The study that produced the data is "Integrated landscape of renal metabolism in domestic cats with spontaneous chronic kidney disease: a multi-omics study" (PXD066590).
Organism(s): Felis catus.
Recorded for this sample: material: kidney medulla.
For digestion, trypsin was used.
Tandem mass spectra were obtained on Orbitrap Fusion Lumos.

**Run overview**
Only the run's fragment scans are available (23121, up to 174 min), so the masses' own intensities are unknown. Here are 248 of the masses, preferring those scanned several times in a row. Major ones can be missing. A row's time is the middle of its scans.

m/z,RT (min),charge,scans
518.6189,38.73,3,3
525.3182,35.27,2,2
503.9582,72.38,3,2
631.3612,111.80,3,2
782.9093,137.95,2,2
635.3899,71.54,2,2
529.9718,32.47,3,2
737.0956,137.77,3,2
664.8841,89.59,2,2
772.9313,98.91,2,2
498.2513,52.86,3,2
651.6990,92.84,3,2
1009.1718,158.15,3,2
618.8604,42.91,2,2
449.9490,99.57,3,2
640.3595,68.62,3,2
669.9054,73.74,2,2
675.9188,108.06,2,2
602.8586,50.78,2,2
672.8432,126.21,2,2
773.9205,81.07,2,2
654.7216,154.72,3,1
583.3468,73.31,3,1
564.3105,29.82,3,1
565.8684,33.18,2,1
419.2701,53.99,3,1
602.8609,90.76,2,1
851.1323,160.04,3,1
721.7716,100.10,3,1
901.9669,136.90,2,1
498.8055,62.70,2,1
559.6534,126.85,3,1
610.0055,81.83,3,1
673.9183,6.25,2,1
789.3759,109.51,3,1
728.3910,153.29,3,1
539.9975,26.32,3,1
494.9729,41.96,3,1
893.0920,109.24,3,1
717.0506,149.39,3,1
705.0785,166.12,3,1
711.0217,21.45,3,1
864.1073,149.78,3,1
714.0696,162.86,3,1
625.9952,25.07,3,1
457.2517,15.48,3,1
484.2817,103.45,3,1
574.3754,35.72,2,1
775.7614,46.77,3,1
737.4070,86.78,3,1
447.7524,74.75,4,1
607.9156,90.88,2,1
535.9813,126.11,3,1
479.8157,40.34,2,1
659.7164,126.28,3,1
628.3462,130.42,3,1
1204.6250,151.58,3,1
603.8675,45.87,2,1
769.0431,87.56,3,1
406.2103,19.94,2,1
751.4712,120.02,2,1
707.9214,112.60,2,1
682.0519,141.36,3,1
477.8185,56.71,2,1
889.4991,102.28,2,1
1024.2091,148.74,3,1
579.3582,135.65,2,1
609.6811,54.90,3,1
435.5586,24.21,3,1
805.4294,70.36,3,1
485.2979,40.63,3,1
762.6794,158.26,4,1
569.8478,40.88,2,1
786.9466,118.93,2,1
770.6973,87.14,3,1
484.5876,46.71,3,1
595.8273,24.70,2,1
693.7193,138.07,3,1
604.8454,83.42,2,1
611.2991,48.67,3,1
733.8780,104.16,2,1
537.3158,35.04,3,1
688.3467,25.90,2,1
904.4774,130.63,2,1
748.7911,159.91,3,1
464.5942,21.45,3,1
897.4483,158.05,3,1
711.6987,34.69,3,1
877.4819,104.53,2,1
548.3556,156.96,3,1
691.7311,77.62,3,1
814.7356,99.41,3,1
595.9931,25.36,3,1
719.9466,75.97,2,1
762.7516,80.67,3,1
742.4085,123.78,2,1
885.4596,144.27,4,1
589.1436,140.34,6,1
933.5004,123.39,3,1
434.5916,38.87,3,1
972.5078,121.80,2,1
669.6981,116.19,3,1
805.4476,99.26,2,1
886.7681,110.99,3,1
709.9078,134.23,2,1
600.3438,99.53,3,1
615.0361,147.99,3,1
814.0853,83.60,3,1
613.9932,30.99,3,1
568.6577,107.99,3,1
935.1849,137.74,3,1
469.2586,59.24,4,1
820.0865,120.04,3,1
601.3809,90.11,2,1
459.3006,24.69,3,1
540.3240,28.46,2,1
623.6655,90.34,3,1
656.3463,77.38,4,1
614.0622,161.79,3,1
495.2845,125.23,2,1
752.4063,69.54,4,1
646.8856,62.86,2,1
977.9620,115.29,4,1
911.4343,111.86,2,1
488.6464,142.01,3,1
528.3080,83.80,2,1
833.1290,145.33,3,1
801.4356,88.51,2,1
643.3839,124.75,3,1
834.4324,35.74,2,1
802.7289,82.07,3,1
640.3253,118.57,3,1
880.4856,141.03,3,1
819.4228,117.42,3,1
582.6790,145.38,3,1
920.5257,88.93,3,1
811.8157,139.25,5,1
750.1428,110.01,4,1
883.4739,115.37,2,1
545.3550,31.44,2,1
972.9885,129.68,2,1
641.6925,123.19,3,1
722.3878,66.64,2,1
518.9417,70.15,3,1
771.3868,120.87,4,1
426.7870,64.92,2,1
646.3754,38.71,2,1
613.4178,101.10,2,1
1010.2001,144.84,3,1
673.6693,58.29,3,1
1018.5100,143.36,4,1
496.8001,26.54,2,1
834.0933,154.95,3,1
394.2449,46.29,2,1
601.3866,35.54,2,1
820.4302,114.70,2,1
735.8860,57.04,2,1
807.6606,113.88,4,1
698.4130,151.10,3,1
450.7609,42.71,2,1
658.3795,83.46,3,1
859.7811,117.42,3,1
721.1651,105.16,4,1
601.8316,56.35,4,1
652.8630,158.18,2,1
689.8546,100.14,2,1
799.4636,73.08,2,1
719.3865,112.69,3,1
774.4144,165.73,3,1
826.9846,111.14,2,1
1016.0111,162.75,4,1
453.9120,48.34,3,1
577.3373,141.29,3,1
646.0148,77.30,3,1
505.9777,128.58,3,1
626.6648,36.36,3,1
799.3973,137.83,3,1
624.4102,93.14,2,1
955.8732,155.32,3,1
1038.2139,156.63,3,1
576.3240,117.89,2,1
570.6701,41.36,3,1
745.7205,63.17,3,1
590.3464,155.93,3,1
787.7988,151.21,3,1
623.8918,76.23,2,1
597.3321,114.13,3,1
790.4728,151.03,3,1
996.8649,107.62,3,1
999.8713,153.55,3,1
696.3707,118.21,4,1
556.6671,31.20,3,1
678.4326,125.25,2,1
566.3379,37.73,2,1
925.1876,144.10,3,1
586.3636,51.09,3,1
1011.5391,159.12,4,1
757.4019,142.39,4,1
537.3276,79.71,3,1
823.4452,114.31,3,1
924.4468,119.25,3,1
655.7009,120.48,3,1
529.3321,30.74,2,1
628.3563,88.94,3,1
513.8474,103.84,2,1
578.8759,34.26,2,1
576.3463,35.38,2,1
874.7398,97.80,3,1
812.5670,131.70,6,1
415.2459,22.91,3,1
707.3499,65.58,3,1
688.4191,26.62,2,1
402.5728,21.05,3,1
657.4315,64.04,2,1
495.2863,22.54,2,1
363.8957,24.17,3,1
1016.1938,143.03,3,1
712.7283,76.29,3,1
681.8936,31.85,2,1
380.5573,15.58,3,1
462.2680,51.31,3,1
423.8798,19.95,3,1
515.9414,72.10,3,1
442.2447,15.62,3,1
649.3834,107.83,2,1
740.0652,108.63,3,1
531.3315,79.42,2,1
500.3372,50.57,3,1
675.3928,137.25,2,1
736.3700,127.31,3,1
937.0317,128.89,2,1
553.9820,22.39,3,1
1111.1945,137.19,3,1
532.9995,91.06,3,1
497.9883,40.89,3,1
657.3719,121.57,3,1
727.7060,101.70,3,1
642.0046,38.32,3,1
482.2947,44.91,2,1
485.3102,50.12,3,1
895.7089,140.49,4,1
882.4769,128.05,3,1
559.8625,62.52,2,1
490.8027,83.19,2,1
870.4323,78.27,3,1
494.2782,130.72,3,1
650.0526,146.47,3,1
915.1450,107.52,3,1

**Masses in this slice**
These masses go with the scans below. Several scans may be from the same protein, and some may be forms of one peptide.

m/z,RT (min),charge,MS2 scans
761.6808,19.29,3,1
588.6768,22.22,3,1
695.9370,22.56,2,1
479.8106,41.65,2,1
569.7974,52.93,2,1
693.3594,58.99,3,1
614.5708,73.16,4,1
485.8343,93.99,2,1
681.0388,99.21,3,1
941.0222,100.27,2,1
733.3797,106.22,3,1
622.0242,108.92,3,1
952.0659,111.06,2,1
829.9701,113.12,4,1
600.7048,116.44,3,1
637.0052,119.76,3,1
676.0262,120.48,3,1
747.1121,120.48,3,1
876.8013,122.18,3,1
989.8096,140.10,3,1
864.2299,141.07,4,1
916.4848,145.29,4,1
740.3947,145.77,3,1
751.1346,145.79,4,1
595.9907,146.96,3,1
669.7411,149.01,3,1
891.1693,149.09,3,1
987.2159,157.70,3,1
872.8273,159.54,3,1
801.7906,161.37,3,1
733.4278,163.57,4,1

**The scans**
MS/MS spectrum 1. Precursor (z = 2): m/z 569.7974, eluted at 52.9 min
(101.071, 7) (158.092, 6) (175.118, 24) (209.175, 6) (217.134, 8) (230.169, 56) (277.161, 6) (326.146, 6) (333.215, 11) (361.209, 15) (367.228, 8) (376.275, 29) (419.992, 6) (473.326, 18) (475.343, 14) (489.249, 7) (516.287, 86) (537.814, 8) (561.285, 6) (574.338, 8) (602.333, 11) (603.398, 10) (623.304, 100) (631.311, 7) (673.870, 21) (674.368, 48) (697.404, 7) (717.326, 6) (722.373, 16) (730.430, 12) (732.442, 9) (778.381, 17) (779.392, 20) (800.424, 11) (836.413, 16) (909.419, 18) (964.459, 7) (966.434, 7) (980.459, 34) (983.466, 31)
Proposed peptides: {"[+229.1629]-MFDVGGQR": 0.99}
From: Guanine nucleotide-binding protein G(i) subunit alpha-2 (GNAI2, A0ABI8ARD0)
Peak annotations: 623.304 is b3, 516.287 is y5, 230.169 is intact tag, 175.118 is y1, 779.392 is b5, 778.381 is y7, 722.373 is b4, 836.413 is b6, 361.209 is b1, 333.215 is a1, 631.311 is y6, 101.071 is imm. Q, 158.092 is y1-NH3, 561.285 is prec-NH3++

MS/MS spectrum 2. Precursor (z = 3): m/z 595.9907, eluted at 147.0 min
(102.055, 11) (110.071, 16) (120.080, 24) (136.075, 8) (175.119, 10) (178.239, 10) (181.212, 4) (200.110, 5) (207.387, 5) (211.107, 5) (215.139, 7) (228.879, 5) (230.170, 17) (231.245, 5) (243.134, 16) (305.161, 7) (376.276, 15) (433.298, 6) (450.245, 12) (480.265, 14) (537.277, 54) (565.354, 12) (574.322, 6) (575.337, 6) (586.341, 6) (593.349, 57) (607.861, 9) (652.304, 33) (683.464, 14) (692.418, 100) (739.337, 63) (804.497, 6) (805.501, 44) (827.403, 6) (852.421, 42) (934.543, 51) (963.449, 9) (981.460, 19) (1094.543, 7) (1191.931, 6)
Proposed peptides: {"[+229.1629]-YSLVLELSDSGAFR": 0.99}
From: Adipocyte plasma membrane-associated protein (APMAP, A0ABI7VY13)
Peak annotations: 692.418 is b4, 739.337 is y7, 593.349 is b3, 537.277 is y5, 934.543 is b6, 805.501 is b5, 852.421 is y8, 652.304 is y6, 120.080 is imm. F, 981.460 is y9, 230.170 is intact tag, 243.134 is int(LE), 480.265 is b2, 450.245 is y4, 565.354 is a3, 102.055 is imm. E, 175.119 is y1, 963.449 is y9-H2O, 136.075 is imm. Y, 305.161 is y2-NH3, 1094.543 is y10, 215.139 is int(LE-CO), 575.337 is b3-H2O

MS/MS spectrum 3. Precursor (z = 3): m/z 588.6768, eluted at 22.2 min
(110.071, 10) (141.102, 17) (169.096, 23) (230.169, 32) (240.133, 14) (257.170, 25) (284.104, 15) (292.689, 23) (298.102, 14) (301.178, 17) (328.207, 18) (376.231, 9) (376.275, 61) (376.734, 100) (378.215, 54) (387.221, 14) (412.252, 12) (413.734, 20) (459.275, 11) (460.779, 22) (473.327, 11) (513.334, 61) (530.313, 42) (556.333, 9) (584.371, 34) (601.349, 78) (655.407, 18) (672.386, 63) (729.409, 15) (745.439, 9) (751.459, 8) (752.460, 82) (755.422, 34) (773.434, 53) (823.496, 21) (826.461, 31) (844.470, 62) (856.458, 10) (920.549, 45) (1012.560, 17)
Proposed peptides: {"[+229.1629]-GATAAATAPAPAAHK[+229.1629]": 0.99}
From: H15 domain-containing protein (H1-10, A0ABI7WWL9)
Peak annotations: 376.734 is y5++, 752.460 is y5, 601.349 is b5, 672.386 is b6, 844.470 is b8, 376.275 is y1, 513.334 is y2, 773.434 is b7, 920.549 is y7, 530.313 is b4, 584.371 is y3, 755.422 is b7-H2O, 230.169 is intact tag, 826.461 is b8-H2O, 257.170 is y2++, 169.096 is int(AP), 292.689 is y3++, 460.779 is y7++, 823.496 is y6, 655.407 is y4, 328.207 is y4++, 141.102 is int(AP-CO), 1012.560 is b10, 240.133 is int(APA), 412.252 is y6++, 459.275 is b3, 110.071 is imm. H, 745.439 is a7

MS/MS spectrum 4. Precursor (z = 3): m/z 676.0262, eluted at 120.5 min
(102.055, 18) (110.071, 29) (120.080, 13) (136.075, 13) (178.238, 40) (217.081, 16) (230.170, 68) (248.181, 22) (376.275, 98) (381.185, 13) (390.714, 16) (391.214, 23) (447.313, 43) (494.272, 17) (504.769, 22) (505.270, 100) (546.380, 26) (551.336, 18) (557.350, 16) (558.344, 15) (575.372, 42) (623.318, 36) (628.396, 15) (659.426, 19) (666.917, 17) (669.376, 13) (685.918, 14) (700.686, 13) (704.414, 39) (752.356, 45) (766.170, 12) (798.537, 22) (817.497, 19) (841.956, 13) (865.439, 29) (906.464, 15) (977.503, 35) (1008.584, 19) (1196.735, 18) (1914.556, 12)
Proposed peptides: {"HATALEELSEQLEQAK[+229.1629]": 0.99}
From: Myosin heavy chain 10 (MYH10, A0ABI7YZ31)
Peak annotations: 376.275 is y1, 230.170 is intact tag, 752.356 is b7, 447.313 is y2, 575.372 is y3, 704.414 is y4, 623.318 is b6, 110.071 is imm. H, 865.439 is b8, 817.497 is y5, 102.055 is imm. E, 494.272 is b5, 558.344 is y3-NH3, 381.185 is b4

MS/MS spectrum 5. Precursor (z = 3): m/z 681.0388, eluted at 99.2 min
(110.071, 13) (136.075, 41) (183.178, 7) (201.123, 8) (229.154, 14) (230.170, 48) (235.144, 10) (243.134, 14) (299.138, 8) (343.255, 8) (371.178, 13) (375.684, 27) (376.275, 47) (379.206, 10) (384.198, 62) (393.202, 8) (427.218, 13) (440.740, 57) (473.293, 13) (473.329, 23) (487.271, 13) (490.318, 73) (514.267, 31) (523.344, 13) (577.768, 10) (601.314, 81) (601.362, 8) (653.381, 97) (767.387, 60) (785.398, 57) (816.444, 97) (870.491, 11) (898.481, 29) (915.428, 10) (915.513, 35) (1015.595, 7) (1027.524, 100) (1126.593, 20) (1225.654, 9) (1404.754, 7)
Proposed peptides: {"[+229.1629]-EQNPSIEVVYYNK[+229.1629]": 0.99}
From: Sidoreflexin (SFXN3, A0ABI7WZG2)
Peak annotations: 1027.524 is b7, 653.381 is y3, 816.444 is y4, 601.314 is b3, 490.318 is y2, 767.387 is b5-H2O, 785.398 is b5, 230.170 is intact tag, 376.275 is y1, 136.075 is imm. Y, 915.513 is y5, 898.481 is b6, 1126.593 is b8, 243.134 is int(IE), 487.271 is b2, 427.218 is int(PSIE), 473.293 is y2-NH3, 870.491 is a6, 1225.654 is b9, 201.123 is int(SI)

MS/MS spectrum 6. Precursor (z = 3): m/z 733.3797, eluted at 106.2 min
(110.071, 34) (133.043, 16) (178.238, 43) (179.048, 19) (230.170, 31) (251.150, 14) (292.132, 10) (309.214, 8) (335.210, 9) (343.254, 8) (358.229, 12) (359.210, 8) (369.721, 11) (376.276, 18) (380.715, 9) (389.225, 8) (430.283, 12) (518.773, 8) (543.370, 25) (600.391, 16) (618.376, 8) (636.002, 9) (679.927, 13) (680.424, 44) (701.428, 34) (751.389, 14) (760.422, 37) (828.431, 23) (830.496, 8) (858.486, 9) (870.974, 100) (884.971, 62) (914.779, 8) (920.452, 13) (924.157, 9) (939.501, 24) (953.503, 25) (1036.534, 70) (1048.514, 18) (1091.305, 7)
Proposed peptides: {"[+229.1629]-SLLGC[+57.0215]C[+57.0215]QLPSRPGIHLC[+57.0215] selected as M+1": 0.98}
From: Aspartate dehydrogenase domain-containing protein (A0ABI8AL06)
Peak annotations: 1036.534 is y9, 884.971 is b14++, 760.422 is b5, 110.071 is imm. H, 230.170 is intact tag, 543.370 is b3, 953.503 is b15++, 828.431 is b13++, 179.048 is y1, 1048.514 is b7, 133.043 is imm. C(cam), 600.391 is b4, 751.389 is b11++, 251.150 is int(IH), 920.452 is b6, 430.283 is b2, 292.132 is y2, 518.773 is y9++

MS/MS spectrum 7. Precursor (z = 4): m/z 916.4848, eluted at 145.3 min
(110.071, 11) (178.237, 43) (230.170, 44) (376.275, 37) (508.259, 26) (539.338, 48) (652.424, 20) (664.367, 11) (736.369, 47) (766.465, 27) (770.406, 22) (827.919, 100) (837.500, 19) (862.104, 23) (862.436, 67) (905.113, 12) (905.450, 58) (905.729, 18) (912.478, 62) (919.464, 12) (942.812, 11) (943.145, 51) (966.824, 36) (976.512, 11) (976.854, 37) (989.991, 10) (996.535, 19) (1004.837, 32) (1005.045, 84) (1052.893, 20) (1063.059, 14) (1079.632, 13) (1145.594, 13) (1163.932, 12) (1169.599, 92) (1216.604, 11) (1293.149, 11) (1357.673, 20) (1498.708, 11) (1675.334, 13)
Proposed peptides: {"[+229.1629]-YDLDFK[+229.1629]SPDDPSRYITPDELANLYK[+229.1629]": 0.99}
From: phosphopyruvate hydratase (ENO1, A0ABI8AHC4)
Peak annotations: 827.919 is b10++, 1005.045 is y15++, 862.436 is b18+++ isotope, 539.338 is y2, 736.369 is b4, 230.170 is intact tag, 976.854 is y21+++ isotope, 376.275 is y1, 766.465 is y4, 508.259 is b2, 862.104 is b18+++, 770.406 is b9++, 652.424 is y3, 837.500 is y5, 996.535 is y15-NH3++, 1079.632 is y7, 905.113 is b19+++, 976.512 is y21+++, 664.367 is b7++, 942.812 is b20+++

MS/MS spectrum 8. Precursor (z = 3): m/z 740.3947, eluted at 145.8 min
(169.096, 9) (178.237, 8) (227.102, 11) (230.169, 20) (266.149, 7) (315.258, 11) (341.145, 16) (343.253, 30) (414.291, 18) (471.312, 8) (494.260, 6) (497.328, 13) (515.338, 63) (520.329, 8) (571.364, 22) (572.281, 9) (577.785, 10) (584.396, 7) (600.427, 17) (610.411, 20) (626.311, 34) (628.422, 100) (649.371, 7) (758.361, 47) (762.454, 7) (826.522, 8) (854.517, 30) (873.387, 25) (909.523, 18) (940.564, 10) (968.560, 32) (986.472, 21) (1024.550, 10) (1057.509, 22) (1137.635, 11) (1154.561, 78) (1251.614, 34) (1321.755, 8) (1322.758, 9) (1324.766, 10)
Proposed peptides: {"[+229.1629]-LATLPENPPAIDWAYYR": 0.99}
From: ATP synthase peripheral stalk subunit d, mitochondrial (ATP5PD, A0ABI8AL43)
Peak annotations: 628.422 is b4, 1154.561 is y9, 515.338 is b3, 758.361 is y5, 626.311 is y10++, 1251.614 is y10, 968.560 is b7, 343.253 is b1, 854.517 is b6, 873.387 is y6, 1057.509 is y8, 986.472 is y7, 610.411 is b4-H2O, 230.169 is intact tag, 414.291 is b2, 600.427 is a4, 341.145 is int(PEN), 497.328 is b3-H2O, 227.102 is int(PE), 315.258 is a1, 940.564 is a7, 577.785 is y9++, 572.281 is y4, 169.096 is int(PA), 826.522 is a6, 266.149 is int(PPA), 494.260 is int(PPAID)

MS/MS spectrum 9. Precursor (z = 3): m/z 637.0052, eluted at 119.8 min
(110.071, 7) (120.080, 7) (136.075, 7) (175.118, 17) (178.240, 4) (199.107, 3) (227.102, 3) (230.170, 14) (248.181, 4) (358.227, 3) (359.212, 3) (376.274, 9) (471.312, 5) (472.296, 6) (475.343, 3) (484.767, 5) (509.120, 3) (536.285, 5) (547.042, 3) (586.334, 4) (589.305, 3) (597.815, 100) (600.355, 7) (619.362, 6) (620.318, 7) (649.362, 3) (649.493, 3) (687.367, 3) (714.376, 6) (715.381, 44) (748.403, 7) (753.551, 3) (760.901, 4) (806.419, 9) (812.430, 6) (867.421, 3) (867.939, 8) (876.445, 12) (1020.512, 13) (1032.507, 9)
Proposed peptides: {"[+229.1629]-AGLEDPERYLFVDR": 0.99}
From: Myosin heavy chain 10 (MYH10, A0ABI7YZ31)
Peak annotations: 597.815 is y9++, 715.381 is b5, 175.118 is y1, 230.170 is intact tag, 806.419 is int(PERYLF), 867.939 is b13++, 120.080 is imm. F, 600.355 is b4, 136.075 is imm. Y, 812.430 is b6, 484.767 is y7++, 471.312 is b3, 536.285 is y4, 760.901 is b11++, 589.305 is y9-NH3++, 687.367 is b10++, 649.362 is y5, 199.107 is int(PE-CO), 358.227 is b2, 227.102 is int(PE)

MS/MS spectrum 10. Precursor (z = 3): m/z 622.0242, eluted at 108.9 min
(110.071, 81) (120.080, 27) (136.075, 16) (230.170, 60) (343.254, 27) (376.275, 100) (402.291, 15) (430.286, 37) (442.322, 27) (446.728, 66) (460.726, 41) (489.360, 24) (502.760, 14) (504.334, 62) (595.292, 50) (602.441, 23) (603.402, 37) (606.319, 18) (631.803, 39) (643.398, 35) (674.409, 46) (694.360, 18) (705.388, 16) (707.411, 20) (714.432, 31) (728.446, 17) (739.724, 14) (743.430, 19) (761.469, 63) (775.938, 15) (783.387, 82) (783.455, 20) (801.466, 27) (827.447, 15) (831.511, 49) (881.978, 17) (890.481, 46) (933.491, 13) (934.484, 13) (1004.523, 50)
Proposed peptides: {"[+229.1629]-SLPFSENVSAVQK[+229.1629]": 0.98}
From: protein kinase C (PKN2, A0ABI7YXM7)
Peak annotations: 376.275 is y1, 761.469 is y5, 504.334 is y2, 230.170 is intact tag, 1004.523 is b7, 674.409 is b4, 890.481 is b6, 603.402 is y3, 430.286 is b2, 120.080 is imm. F, 743.430 is b5-H2O, 402.291 is a2

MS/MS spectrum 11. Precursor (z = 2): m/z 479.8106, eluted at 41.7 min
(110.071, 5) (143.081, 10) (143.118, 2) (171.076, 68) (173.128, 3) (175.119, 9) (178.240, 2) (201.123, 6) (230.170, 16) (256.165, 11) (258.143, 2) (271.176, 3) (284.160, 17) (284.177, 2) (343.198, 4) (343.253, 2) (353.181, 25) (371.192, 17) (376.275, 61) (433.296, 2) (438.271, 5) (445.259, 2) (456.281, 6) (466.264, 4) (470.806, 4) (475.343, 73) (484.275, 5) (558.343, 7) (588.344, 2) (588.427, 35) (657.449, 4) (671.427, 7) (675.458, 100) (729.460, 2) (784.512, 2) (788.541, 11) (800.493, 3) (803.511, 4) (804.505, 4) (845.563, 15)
Proposed peptides: no reliable match

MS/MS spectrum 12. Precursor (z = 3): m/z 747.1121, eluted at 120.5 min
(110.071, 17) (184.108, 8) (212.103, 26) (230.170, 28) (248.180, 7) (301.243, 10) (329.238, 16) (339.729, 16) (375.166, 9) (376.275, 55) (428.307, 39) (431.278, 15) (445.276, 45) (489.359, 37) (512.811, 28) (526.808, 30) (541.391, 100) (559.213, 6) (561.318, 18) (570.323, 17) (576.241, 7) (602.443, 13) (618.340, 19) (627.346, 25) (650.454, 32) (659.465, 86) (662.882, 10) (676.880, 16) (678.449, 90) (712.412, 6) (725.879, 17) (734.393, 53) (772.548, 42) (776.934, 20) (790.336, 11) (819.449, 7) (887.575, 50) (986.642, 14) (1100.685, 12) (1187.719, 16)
Proposed peptides: {"[+229.1629]-VVLHPNYSNVDIGLIK[+229.1629]": 0.99}
From: Haptoglobin (E3UTY9)
Peak annotations: 541.391 is b3, 678.449 is b4, 659.465 is y4, 376.275 is y1, 734.393 is b11++, 887.575 is y6, 445.276 is b6++, 772.548 is y5, 428.307 is b2, 489.359 is y2, 650.454 is a4, 526.808 is b7++, 230.170 is intact tag, 212.103 is int(PN), 627.346 is b9++, 618.340 is b9-H2O++, 561.318 is b8-H2O++, 110.071 is imm. H, 725.879 is b11-NH3++, 570.323 is b8++, 339.729 is b4++, 1187.719 is y9, 329.238 is b1, 676.880 is b10++, 986.642 is y7, 602.443 is y3, 1100.685 is y8, 301.243 is a1, 375.166 is int(PNY), 184.108 is int(PN-CO), 576.241 is int(PNYSN), 819.449 is b13++

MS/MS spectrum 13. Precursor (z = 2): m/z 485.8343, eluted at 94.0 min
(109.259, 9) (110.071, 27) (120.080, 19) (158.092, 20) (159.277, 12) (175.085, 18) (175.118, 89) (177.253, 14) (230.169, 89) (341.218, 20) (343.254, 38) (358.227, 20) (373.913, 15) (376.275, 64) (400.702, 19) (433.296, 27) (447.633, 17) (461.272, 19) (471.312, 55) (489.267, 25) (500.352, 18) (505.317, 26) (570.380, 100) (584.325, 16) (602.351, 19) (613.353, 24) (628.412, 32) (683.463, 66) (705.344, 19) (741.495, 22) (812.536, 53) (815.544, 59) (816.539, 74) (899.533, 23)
Proposed peptides: {"[+229.1629]-LGAVLLR": 0.55, "[+229.1629]-LGAVILR": 0.10, "other": 0.35}
From: Polycystin 1, transient receptor potential channel interacting (MEX3D, A0ABI7W8M8), if the peptide is right
Peak annotations (best match): 570.380 is b4, 175.118 is y1, 230.169 is intact tag, 683.463 is b5, 471.312 is b3, 343.254 is b1, 628.412 is y6, 158.092 is y1-NH3, 341.218 is int(GAVL), 500.352 is y4

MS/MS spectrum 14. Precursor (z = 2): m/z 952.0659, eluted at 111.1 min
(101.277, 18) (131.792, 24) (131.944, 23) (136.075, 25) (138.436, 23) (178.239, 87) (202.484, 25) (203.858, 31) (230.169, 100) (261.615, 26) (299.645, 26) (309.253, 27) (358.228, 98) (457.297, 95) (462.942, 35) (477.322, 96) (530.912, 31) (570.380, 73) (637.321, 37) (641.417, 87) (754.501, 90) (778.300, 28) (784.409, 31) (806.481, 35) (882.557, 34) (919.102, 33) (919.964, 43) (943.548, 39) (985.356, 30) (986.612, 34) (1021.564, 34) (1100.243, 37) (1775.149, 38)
Proposed peptides: {"[+229.1629]-QVLALQSQLTDTK[+229.1629]": 0.99}
From: Myosin heavy chain 10 (MYH10, A0ABI7YZ31)
Peak annotations: 230.169 is intact tag, 358.228 is b1, 477.322 is y2, 457.297 is b2, 754.501 is b5, 641.417 is b4, 570.380 is b3, 943.548 is prec-NH3++, 806.481 is y5, 882.557 is b6, 1021.564 is y7

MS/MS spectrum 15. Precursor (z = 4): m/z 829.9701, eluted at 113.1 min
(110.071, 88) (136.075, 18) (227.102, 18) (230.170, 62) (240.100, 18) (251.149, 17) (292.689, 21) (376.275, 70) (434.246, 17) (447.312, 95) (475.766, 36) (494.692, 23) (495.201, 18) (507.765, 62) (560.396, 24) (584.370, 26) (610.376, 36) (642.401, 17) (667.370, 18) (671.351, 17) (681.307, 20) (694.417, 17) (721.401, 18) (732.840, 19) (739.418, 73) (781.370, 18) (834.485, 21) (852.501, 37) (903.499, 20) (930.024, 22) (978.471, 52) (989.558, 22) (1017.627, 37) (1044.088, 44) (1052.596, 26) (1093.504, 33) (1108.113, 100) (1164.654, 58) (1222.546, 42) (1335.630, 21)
Proposed peptides: {"EALEK[+229.1629]TEK[+229.1629]QLETIDQLHLEYAK[+229.1629]": 0.90}
From: Actinin alpha 4 (ACTN4, A0ABI8AA22)
Peak annotations: 1108.113 is b15++, 447.312 is y2, 110.071 is imm. H, 739.418 is y4, 376.275 is y1, 230.170 is intact tag, 1164.654 is b16++, 1044.088 is b14++, 852.501 is y5, 610.376 is y3, 989.558 is y6, 930.024 is b12++, 834.485 is y5-H2O, 721.401 is y4-H2O, 136.075 is imm. Y, 251.149 is int(LH), 694.417 is b8++

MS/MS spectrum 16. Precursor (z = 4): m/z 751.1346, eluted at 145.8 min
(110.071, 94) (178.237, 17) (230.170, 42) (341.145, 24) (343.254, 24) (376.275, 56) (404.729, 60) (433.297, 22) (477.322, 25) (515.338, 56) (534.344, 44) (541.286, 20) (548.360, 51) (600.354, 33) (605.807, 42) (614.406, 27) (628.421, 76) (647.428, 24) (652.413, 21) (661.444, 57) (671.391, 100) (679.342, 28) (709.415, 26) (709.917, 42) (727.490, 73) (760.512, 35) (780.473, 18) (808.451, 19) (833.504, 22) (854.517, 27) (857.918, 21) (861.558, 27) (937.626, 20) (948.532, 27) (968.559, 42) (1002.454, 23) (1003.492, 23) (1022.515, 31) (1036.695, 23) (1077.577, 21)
Proposed peptides: {"[+229.1629]-EAGLAHLC[+57.0215]EFIEDC[+57.0215]EHTVLATK[+229.1629]": 0.99}
From: a variant or close relative of Coatomer subunit gamma (COPG1, A0ABI7WWD7)
Peak annotations: 671.391 is b5, 110.071 is imm. H, 404.729 is b6++, 661.444 is y4, 376.275 is y1, 548.360 is y3, 605.807 is b9++, 230.170 is intact tag, 760.512 is y5, 600.354 is b4, 679.342 is b10++, 861.558 is y6, 477.322 is y2, 1002.454 is b15++, 857.918 is b13++, 541.286 is b8++, 808.451 is b6

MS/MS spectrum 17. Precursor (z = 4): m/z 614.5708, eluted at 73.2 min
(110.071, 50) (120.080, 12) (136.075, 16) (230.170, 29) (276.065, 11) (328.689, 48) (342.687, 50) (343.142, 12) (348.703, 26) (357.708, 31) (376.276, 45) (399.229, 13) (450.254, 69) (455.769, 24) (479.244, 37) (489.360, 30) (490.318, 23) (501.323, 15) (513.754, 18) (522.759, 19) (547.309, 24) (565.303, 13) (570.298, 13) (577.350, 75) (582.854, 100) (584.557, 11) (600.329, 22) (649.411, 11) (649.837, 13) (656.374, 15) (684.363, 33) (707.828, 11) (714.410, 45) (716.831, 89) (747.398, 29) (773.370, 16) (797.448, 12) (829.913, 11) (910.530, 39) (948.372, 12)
Proposed peptides: {"[+229.1629]-GYPHLC[+57.0215]SIC[+57.0215]DLPVHSNK[+229.1629]": 0.99}
From: Matrin 3 (MATR3, A0ABI7ZM62)
Peak annotations: 716.831 is b10++, 577.350 is y3, 450.254 is b2, 110.071 is imm. H, 342.687 is b4++, 714.410 is y4, 376.276 is y1, 910.530 is y6, 479.244 is b6++, 684.363 is b4, 357.708 is y4++, 230.170 is intact tag, 348.703 is y4-H2O++, 547.309 is b3, 455.769 is y6++, 490.318 is y2, 522.759 is b7++, 513.754 is b7-H2O++, 773.370 is b11++, 136.075 is imm. Y, 656.374 is a4, 649.837 is y9++, 570.298 is b8-H2O++, 399.229 is b5++, 797.448 is b5, 707.828 is b10-H2O++, 276.065 is int(C[+57.0215]D), 829.913 is y12++

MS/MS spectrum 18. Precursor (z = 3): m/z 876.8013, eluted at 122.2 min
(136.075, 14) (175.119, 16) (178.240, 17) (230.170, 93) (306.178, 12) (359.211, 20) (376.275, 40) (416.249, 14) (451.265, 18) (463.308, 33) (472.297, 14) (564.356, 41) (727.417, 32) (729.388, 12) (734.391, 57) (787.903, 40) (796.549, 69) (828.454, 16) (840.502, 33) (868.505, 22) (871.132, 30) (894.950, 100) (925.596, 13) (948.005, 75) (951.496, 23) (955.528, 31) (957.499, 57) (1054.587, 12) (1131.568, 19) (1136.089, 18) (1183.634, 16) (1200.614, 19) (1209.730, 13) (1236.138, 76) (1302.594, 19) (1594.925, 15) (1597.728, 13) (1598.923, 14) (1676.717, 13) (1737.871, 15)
Proposed peptides: {"[+229.1629]-EIFDSRGNPTVEVDLYTSK[+229.1629]": 0.99}
From: phosphopyruvate hydratase (ENO1, A0ABI8AHC4)
Peak annotations: 894.950 is b14++, 230.170 is intact tag, 948.005 is y15++, 734.391 is b4, 564.356 is y3, 787.903 is b12++, 376.275 is y1, 463.308 is y2, 840.502 is y5, 727.417 is y4, 955.528 is y6, 871.132 is prec-NH3+++, 951.496 is b15++, 359.211 is b1, 1131.568 is b8-NH3, 1183.634 is y8, 472.297 is b2, 136.075 is imm. Y, 1054.587 is y7

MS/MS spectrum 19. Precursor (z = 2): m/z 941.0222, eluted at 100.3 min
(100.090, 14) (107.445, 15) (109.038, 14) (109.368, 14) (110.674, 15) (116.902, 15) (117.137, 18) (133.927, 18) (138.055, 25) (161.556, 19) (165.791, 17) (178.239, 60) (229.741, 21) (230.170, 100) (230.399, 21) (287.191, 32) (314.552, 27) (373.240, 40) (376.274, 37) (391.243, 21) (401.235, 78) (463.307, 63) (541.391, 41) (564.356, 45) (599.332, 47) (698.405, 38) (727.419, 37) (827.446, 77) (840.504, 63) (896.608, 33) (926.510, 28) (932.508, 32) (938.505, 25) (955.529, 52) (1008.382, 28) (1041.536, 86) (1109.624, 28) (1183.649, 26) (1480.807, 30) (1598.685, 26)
Compared with scan 18, this peptide measures about 747.35 Da lighter. Recurring here: scan 18's y1, y2, y3, y4, y5, y6 and y8.
Proposed peptides: {"[+229.1629]-GNPTVEVDLYTSK[+229.1629]": 0.99}
From: phosphopyruvate hydratase (ENO1, A0ABI8AHC4)
Peak annotations: 230.170 is intact tag, 1041.536 is b8, 401.235 is b2, 827.446 is b6, 463.307 is y2, 840.504 is y5, 955.529 is y6, 599.332 is b4, 564.356 is y3, 373.240 is a2, 698.405 is b5, 727.419 is y4, 376.274 is y1, 932.508 is prec-NH3++, 287.191 is b1, 1480.807 is y11, 926.510 is b7, 1183.649 is y8, 938.505 is y6-NH3

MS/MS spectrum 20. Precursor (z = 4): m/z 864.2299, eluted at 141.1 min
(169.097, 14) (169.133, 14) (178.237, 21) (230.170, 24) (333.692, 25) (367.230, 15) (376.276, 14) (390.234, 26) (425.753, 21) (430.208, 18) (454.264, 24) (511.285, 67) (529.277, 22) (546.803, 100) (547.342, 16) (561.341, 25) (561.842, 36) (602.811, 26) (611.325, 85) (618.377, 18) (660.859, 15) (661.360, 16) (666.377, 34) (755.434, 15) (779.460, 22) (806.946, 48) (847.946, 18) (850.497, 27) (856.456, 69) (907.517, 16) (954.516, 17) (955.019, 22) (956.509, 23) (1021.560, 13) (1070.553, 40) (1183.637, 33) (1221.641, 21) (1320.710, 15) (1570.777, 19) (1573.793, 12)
Proposed peptides: {"[+229.1629]-HIADLAGNAEVILPVPAFNVINGGSHAGNK[+229.1629]": 0.99}
From: phosphopyruvate hydratase (ENO1, A0ABI8AHC4)
Peak annotations: 546.803 is b9++, 611.325 is b10++, 856.456 is y15++, 511.285 is b8++, 1070.553 is y9, 666.377 is b4, 1183.637 is y10, 850.497 is b6, 602.811 is b10-NH3++, 390.234 is b5++, 333.692 is b4++, 454.264 is b7++, 230.170 is intact tag, 956.509 is y8, 955.019 is y17++ isotope, 779.460 is b5, 529.277 is int(PAFNV), 425.753 is b6++, 1221.641 is b10, 847.946 is y15-NH3++, 618.377 is y4, 430.208 is int(PAFN), 954.516 is y17++, 661.360 is b11++ isotope, 907.517 is b7, 547.342 is y3, 1320.710 is b11, 660.859 is b11++, 367.230 is b1, 755.434 is y5, 169.097 is int(PA), 376.276 is y1, 1021.560 is b8

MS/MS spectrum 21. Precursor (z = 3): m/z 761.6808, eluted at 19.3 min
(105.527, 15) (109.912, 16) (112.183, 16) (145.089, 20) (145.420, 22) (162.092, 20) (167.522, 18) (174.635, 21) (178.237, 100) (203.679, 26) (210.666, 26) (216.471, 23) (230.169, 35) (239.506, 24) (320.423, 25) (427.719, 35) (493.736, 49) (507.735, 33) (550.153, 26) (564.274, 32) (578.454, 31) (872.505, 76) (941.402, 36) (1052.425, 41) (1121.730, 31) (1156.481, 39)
Proposed peptides: {"[+229.1629]-ATGHSGGGC[+57.0215]ISQGQSYDTDR": 0.60, "other": 0.40}
From: protein-ribulosamine 3-kinase (FN3KRP, A0ABI7WIG1), if the peptide is right
Peak annotations: 1052.425 is y9-NH3, 1156.481 is y10, 941.402 is y8, 427.719 is b8++, 230.169 is intact tag, 507.735 is b9++, 564.274 is b10++

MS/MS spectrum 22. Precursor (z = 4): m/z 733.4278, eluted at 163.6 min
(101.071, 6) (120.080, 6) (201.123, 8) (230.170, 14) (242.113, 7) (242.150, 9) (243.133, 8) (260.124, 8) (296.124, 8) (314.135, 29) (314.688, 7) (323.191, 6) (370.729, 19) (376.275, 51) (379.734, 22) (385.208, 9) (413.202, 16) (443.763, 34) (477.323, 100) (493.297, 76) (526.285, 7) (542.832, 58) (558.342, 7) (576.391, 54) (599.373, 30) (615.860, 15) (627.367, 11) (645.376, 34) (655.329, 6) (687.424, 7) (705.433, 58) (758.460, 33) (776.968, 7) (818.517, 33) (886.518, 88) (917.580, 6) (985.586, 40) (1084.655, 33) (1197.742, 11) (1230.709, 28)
Proposed peptides: {"[+229.1629]-LNTSIQVVLLSATMPTDVLEVTK[+229.1629]": 0.99}
From: RNA helicase (EIF4A2, A0ABI7ZCN2)
Peak annotations: 477.323 is y2, 886.518 is b6, 705.433 is y4, 576.391 is y3, 376.275 is y1, 985.586 is b7, 645.376 is b4, 818.517 is y5, 758.460 is b5, 1084.655 is b8, 314.135 is int(PTD), 1230.709 is y9, 413.202 is int(PTDV), 615.860 is y9++, 230.170 is intact tag, 627.367 is b4-H2O, 1197.742 is b9, 242.150 is int(IQ), 243.133 is int(LE), 296.124 is int(PTD-H2O), 260.124 is int(SAT), 201.123 is int(SI), 242.113 is int(SAT-H2O), 558.342 is b3, 687.424 is y4-H2O, 526.285 is int(PTDVL), 917.580 is y6, 655.329 is int(PTDVLE), 101.071 is imm. Q

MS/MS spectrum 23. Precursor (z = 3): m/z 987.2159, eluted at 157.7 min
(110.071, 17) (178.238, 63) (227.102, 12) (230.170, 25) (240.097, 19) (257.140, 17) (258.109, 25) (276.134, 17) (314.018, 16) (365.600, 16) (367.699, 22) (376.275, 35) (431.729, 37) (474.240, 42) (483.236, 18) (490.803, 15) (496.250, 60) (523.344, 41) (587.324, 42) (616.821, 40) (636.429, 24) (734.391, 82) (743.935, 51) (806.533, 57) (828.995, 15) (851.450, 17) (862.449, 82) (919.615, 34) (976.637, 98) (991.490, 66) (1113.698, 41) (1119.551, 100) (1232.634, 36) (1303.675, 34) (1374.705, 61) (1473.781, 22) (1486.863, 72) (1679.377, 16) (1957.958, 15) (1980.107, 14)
Proposed peptides: {"[+229.1629]-EDIFQEQLAAVPEFHGLGLLFK[+229.1629]": 0.99}
From: Coatomer subunit gamma (COPG1, A0ABI7WWD7)
Peak annotations: 1119.551 is b7, 976.637 is y7, 862.449 is b5, 734.391 is b4, 1486.863 is y11, 991.490 is b6, 1374.705 is b10, 806.533 is y5, 743.935 is y11++, 587.324 is b3, 474.240 is b2, 1113.698 is y8, 523.344 is y2, 1232.634 is b8, 376.275 is y1, 919.615 is y6, 1303.675 is b9, 230.170 is intact tag, 258.109 is int(QE), 636.429 is y3, 1473.781 is b11, 240.097 is int(QE-H2O), 110.071 is imm. H, 276.134 is int(FQ), 227.102 is int(PE)

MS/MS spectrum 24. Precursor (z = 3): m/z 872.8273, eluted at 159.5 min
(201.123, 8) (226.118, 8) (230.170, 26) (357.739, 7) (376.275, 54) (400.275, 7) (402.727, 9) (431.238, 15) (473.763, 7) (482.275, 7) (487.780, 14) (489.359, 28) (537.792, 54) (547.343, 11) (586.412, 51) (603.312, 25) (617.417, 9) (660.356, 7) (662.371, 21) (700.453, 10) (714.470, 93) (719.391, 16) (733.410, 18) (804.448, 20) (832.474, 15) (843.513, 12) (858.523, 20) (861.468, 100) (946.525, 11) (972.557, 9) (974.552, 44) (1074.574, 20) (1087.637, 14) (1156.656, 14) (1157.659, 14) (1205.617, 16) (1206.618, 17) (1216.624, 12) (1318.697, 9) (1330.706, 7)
Proposed peptides: {"[+229.1629]-MITSAAGIISLLDEEEPQLK[+229.1629]": 0.99}
From: 26S proteasome non-ATPase regulatory subunit 1 (PSMD1, A0ABI7YI52)
Peak annotations: 861.468 is b7, 714.470 is y4, 376.275 is y1, 974.552 is b8, 489.359 is y2, 230.170 is intact tag, 662.371 is b4, 804.448 is b6, 733.410 is b5, 1157.659 is b10-H2O isotope, 1087.637 is b9, 1156.656 is b10-H2O, 843.513 is y5, 1216.624 is y8, 547.343 is a3, 617.417 is y3, 972.557 is y6, 226.118 is int(PQ), 201.123 is int(IS), 357.739 is y4++

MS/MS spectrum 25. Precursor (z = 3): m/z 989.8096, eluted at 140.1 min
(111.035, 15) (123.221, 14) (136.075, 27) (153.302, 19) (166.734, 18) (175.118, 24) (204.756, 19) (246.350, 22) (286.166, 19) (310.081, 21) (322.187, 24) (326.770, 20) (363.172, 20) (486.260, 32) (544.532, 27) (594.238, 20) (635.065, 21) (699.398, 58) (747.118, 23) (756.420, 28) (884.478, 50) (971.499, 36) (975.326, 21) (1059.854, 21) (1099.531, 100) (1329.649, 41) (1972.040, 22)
Proposed peptides: {"[+229.1629]-AAQAQGQSC[+57.0215]EYTLMVGYQC[+57.0215]GLVFR selected as M+1": 0.90}
From: Fibulin-1 (FBLN1, A0ABI7Y0U6)
Peak annotations: 1099.531 is y9, 699.398 is b5, 884.478 is b7, 1329.649 is y11, 971.499 is b8, 756.420 is b6, 136.075 is imm. Y, 175.118 is y1, 322.187 is y2

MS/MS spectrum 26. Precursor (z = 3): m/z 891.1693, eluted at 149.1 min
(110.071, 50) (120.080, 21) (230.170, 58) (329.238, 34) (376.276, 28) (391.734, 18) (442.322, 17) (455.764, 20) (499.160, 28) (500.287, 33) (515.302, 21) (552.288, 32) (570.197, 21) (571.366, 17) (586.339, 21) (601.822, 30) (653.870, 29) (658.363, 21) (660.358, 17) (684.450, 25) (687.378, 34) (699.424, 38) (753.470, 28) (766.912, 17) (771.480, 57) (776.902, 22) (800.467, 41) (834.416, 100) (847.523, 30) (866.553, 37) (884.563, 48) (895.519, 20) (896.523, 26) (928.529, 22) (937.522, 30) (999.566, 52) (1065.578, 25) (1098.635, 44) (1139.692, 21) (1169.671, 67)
Proposed peptides: {"[+229.1629]-VLELSIPASPEQIQHLAGAIAER": 0.99}
From: Laminin subunit beta 2 (LAMB2, A0ABI8ASV9)
Peak annotations: 230.170 is intact tag, 771.480 is b5, 110.071 is imm. H, 884.563 is b6, 800.467 is y8, 866.553 is b6-H2O, 329.238 is b1, 687.378 is y7, 937.522 is y9, 653.870 is y12++, 753.470 is b5-H2O, 1065.578 is y10, 684.450 is b4, 1139.692 is b9, 391.734 is y8-H2O++, 766.912 is y14++, 442.322 is b2, 571.366 is b3

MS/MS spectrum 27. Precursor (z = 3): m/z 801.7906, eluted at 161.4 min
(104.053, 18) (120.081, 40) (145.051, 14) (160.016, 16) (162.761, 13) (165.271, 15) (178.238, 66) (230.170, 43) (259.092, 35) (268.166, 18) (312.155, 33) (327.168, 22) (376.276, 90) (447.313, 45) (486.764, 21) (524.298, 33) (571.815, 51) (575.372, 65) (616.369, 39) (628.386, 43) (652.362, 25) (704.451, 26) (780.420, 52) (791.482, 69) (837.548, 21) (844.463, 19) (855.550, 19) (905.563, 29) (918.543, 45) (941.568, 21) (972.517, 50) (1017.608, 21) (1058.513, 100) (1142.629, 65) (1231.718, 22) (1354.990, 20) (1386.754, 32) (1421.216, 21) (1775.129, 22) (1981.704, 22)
Proposed peptides: {"[+229.1629]-VGELSEQLGMLVETIQAK[+229.1629]": 0.99}
From: TBC1 domain family member 2B (KCNQ2, A0ABI7ZAA3)
Peak annotations: 376.276 is y1, 575.372 is y3, 1142.629 is b9, 972.517 is b7, 447.313 is y2, 918.543 is y6, 628.386 is b4, 230.170 is intact tag, 1386.754 is b11, 1017.608 is y7, 844.463 is b6, 104.053 is imm. M

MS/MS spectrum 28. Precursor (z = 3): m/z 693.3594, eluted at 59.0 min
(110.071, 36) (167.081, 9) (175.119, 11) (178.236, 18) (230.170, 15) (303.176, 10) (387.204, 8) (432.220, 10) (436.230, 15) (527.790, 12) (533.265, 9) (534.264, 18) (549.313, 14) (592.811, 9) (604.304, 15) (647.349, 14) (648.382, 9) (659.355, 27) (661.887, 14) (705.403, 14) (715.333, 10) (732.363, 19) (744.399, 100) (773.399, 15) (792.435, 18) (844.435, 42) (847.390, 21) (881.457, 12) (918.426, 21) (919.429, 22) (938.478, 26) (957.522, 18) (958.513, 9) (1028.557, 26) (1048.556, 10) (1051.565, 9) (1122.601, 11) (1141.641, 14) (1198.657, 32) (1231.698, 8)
Proposed peptides: {"HANLLVGSPSALADQATEQR": 0.99}
From: Aspartate dehydrogenase domain-containing protein (A0ABI8AL06)
Peak annotations: 110.071 is imm. H, 919.429 is y8 isotope, 847.390 is y7, 918.426 is y8, 732.363 is y6, 792.435 is b8, 604.304 is y5, 436.230 is b4, 773.399 is b16++, 549.313 is b5, 705.403 is b7, 175.119 is y1, 303.176 is y2, 432.220 is y3, 715.333 is y6-NH3, 533.265 is y4, 648.382 is b6, 958.513 is b10-H2O

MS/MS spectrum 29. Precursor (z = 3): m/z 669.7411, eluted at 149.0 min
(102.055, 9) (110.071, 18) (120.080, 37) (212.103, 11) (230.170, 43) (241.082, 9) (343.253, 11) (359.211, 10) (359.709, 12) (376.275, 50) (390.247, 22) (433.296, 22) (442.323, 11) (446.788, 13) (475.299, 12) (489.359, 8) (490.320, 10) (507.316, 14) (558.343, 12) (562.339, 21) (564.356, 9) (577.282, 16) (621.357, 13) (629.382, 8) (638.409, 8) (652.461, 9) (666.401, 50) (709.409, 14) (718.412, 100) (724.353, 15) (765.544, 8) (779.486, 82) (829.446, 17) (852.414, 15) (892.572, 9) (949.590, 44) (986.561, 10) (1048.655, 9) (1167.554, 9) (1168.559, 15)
Proposed peptides: {"[+229.1629]-EPPLLLGVLQPNMK[+229.1629]": 0.99}
From: Adipocyte plasma membrane-associated protein (APMAP, A0ABI7VY13)
Peak annotations: 718.412 is y4, 779.486 is b5, 376.275 is y1, 666.401 is b4, 949.590 is b7, 230.170 is intact tag, 829.446 is y5-NH3, 507.316 is y2, 621.357 is y3, 359.709 is y4++, 212.103 is int(PN), 359.211 is b1, 102.055 is imm. E, 1048.655 is b8, 892.572 is b6, 638.409 is a4

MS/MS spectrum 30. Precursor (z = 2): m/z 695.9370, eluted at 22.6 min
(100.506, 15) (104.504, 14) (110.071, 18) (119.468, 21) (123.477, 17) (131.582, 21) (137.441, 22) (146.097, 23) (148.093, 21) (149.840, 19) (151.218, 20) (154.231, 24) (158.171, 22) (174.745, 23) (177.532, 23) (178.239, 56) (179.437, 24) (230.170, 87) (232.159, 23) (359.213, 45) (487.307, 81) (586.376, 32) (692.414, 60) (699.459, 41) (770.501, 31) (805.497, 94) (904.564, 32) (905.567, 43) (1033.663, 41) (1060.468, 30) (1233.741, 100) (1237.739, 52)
Proposed peptides: unassigned

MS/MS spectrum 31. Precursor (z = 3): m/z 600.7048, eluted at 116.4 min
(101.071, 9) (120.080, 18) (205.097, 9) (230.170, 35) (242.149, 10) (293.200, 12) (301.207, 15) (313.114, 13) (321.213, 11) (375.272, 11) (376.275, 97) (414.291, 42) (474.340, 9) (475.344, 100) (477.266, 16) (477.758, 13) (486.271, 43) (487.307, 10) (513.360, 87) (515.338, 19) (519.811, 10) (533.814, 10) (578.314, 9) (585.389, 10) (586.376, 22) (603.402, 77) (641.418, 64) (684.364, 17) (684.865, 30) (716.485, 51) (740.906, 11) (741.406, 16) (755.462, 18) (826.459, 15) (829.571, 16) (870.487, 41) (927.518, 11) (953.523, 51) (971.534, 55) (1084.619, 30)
Proposed peptides: {"[+229.1629]-ALVQNDTLLQVK[+229.1629]": 0.99}
From: H15 domain-containing protein (H1-10, A0ABI7WWL9)
Peak annotations: 475.344 is y2, 376.275 is y1, 513.360 is b3, 603.402 is y3, 641.418 is b4, 971.534 is b7, 953.523 is b7-H2O, 716.485 is y4, 414.291 is b2, 870.487 is b6, 230.170 is intact tag, 1084.619 is b8, 586.376 is y3-NH3, 755.462 is b5, 829.571 is y5, 301.207 is b1, 242.149 is int(LQ), 585.389 is y3-H2O, 101.071 is imm. Q

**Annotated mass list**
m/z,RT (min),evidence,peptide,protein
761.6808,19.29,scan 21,[+229.1629]-ATGHSGGGC[+57.0215]ISQGQSYDTDR (uncertain),"FN3KRP, if the peptide is right"
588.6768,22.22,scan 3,[+229.1629]-GATAAATAPAPAAHK[+229.1629],H1-10
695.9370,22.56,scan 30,unknown,-
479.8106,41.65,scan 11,unknown,-
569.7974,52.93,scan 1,[+229.1629]-MFDVGGQR,GNAI2
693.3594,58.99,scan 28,HANLLVGSPSALADQATEQR,Aspartate dehydrogenase domain-containing protein (A0ABI8AL06)
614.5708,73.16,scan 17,[+229.1629]-GYPHLC[+57.0215]SIC[+57.0215]DLPVHSNK[+229.1629],MATR3
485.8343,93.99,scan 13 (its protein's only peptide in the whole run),[+229.1629]-LGAVLLR (uncertain),"MEX3D, if the peptide is right (rests on one peptide)"
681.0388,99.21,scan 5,[+229.1629]-EQNPSIEVVYYNK[+229.1629],SFXN3
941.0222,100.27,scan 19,[+229.1629]-GNPTVEVDLYTSK[+229.1629],ENO1
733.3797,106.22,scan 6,[+229.1629]-SLLGC[+57.0215]C[+57.0215]QLPSRPGIHLC[+57.0215] selected as M+1,Aspartate dehydrogenase domain-containing protein (A0ABI8AL06)
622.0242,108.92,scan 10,[+229.1629]-SLPFSENVSAVQK[+229.1629],PKN2
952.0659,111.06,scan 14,[+229.1629]-QVLALQSQLTDTK[+229.1629],MYH10
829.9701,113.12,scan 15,EALEK[+229.1629]TEK[+229.1629]QLETIDQLHLEYAK[+229.1629],ACTN4
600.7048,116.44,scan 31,[+229.1629]-ALVQNDTLLQVK[+229.1629],H1-10
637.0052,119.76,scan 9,[+229.1629]-AGLEDPERYLFVDR,MYH10
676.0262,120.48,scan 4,HATALEELSEQLEQAK[+229.1629],MYH10
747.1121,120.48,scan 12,[+229.1629]-VVLHPNYSNVDIGLIK[+229.1629],Haptoglobin (E3UTY9)
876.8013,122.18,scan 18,[+229.1629]-EIFDSRGNPTVEVDLYTSK[+229.1629],ENO1
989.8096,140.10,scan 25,[+229.1629]-AAQAQGQSC[+57.0215]EYTLMVGYQC[+57.0215]GLVFR selected as M+1,FBLN1
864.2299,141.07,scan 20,[+229.1629]-HIADLAGNAEVILPVPAFNVINGGSHAGNK[+229.1629],ENO1
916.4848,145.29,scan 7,[+229.1629]-YDLDFK[+229.1629]SPDDPSRYITPDELANLYK[+229.1629],ENO1
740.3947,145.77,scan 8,[+229.1629]-LATLPENPPAIDWAYYR,ATP5PD
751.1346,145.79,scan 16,[+229.1629]-EAGLAHLC[+57.0215]EFIEDC[+57.0215]EHTVLATK[+229.1629],a variant or close relative of COPG1
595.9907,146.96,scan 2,[+229.1629]-YSLVLELSDSGAFR,APMAP
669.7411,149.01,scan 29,[+229.1629]-EPPLLLGVLQPNMK[+229.1629],APMAP
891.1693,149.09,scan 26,[+229.1629]-VLELSIPASPEQIQHLAGAIAER,LAMB2
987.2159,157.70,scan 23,[+229.1629]-EDIFQEQLAAVPEFHGLGLLFK[+229.1629],COPG1
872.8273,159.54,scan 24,[+229.1629]-MITSAAGIISLLDEEEPQLK[+229.1629],PSMD1
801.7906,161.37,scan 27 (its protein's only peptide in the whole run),[+229.1629]-VGELSEQLGMLVETIQAK[+229.1629],KCNQ2 (rests on one peptide)
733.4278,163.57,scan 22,[+229.1629]-LNTSIQVVLLSATMPTDVLEVTK[+229.1629],EIF4A2

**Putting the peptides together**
- Scans 2 and 29: 2 peptides of Adipocyte plasma membrane-associated protein (APMAP, A0ABI7VY13). These scans cover residues 145-158 and 432-445 of its 487 residues.
- Scans 3 and 31: 2 peptides of H15 domain-containing protein (H1-10, A0ABI7WWL9). These scans cover residues 95-106 and 129-143 of its 213 residues.
- Scans 4, 9 and 14: 3 peptides of Myosin heavy chain 10 (MYH10, A0ABI7YZ31). These scans cover residues 35-48, 1241-1256 and 1405-1417 of its 2016 residues.
- Scans 6 and 28: 2 peptides of Aspartate dehydrogenase domain-containing protein (A0ABI8AL06). These scans cover residues 120-139 and 297-313 of its 313 residues.
- Scans 7, 18, 19 and 20: 4 peptides of phosphopyruvate hydratase (ENO1, A0ABI8AHC4). These scans cover residues 10-28, 133-162 and 257-281 of its 438 residues.
- Scans 16 and 23: 2 peptides of Coatomer subunit gamma (COPG1, A0ABI7WWD7) or of its close relatives.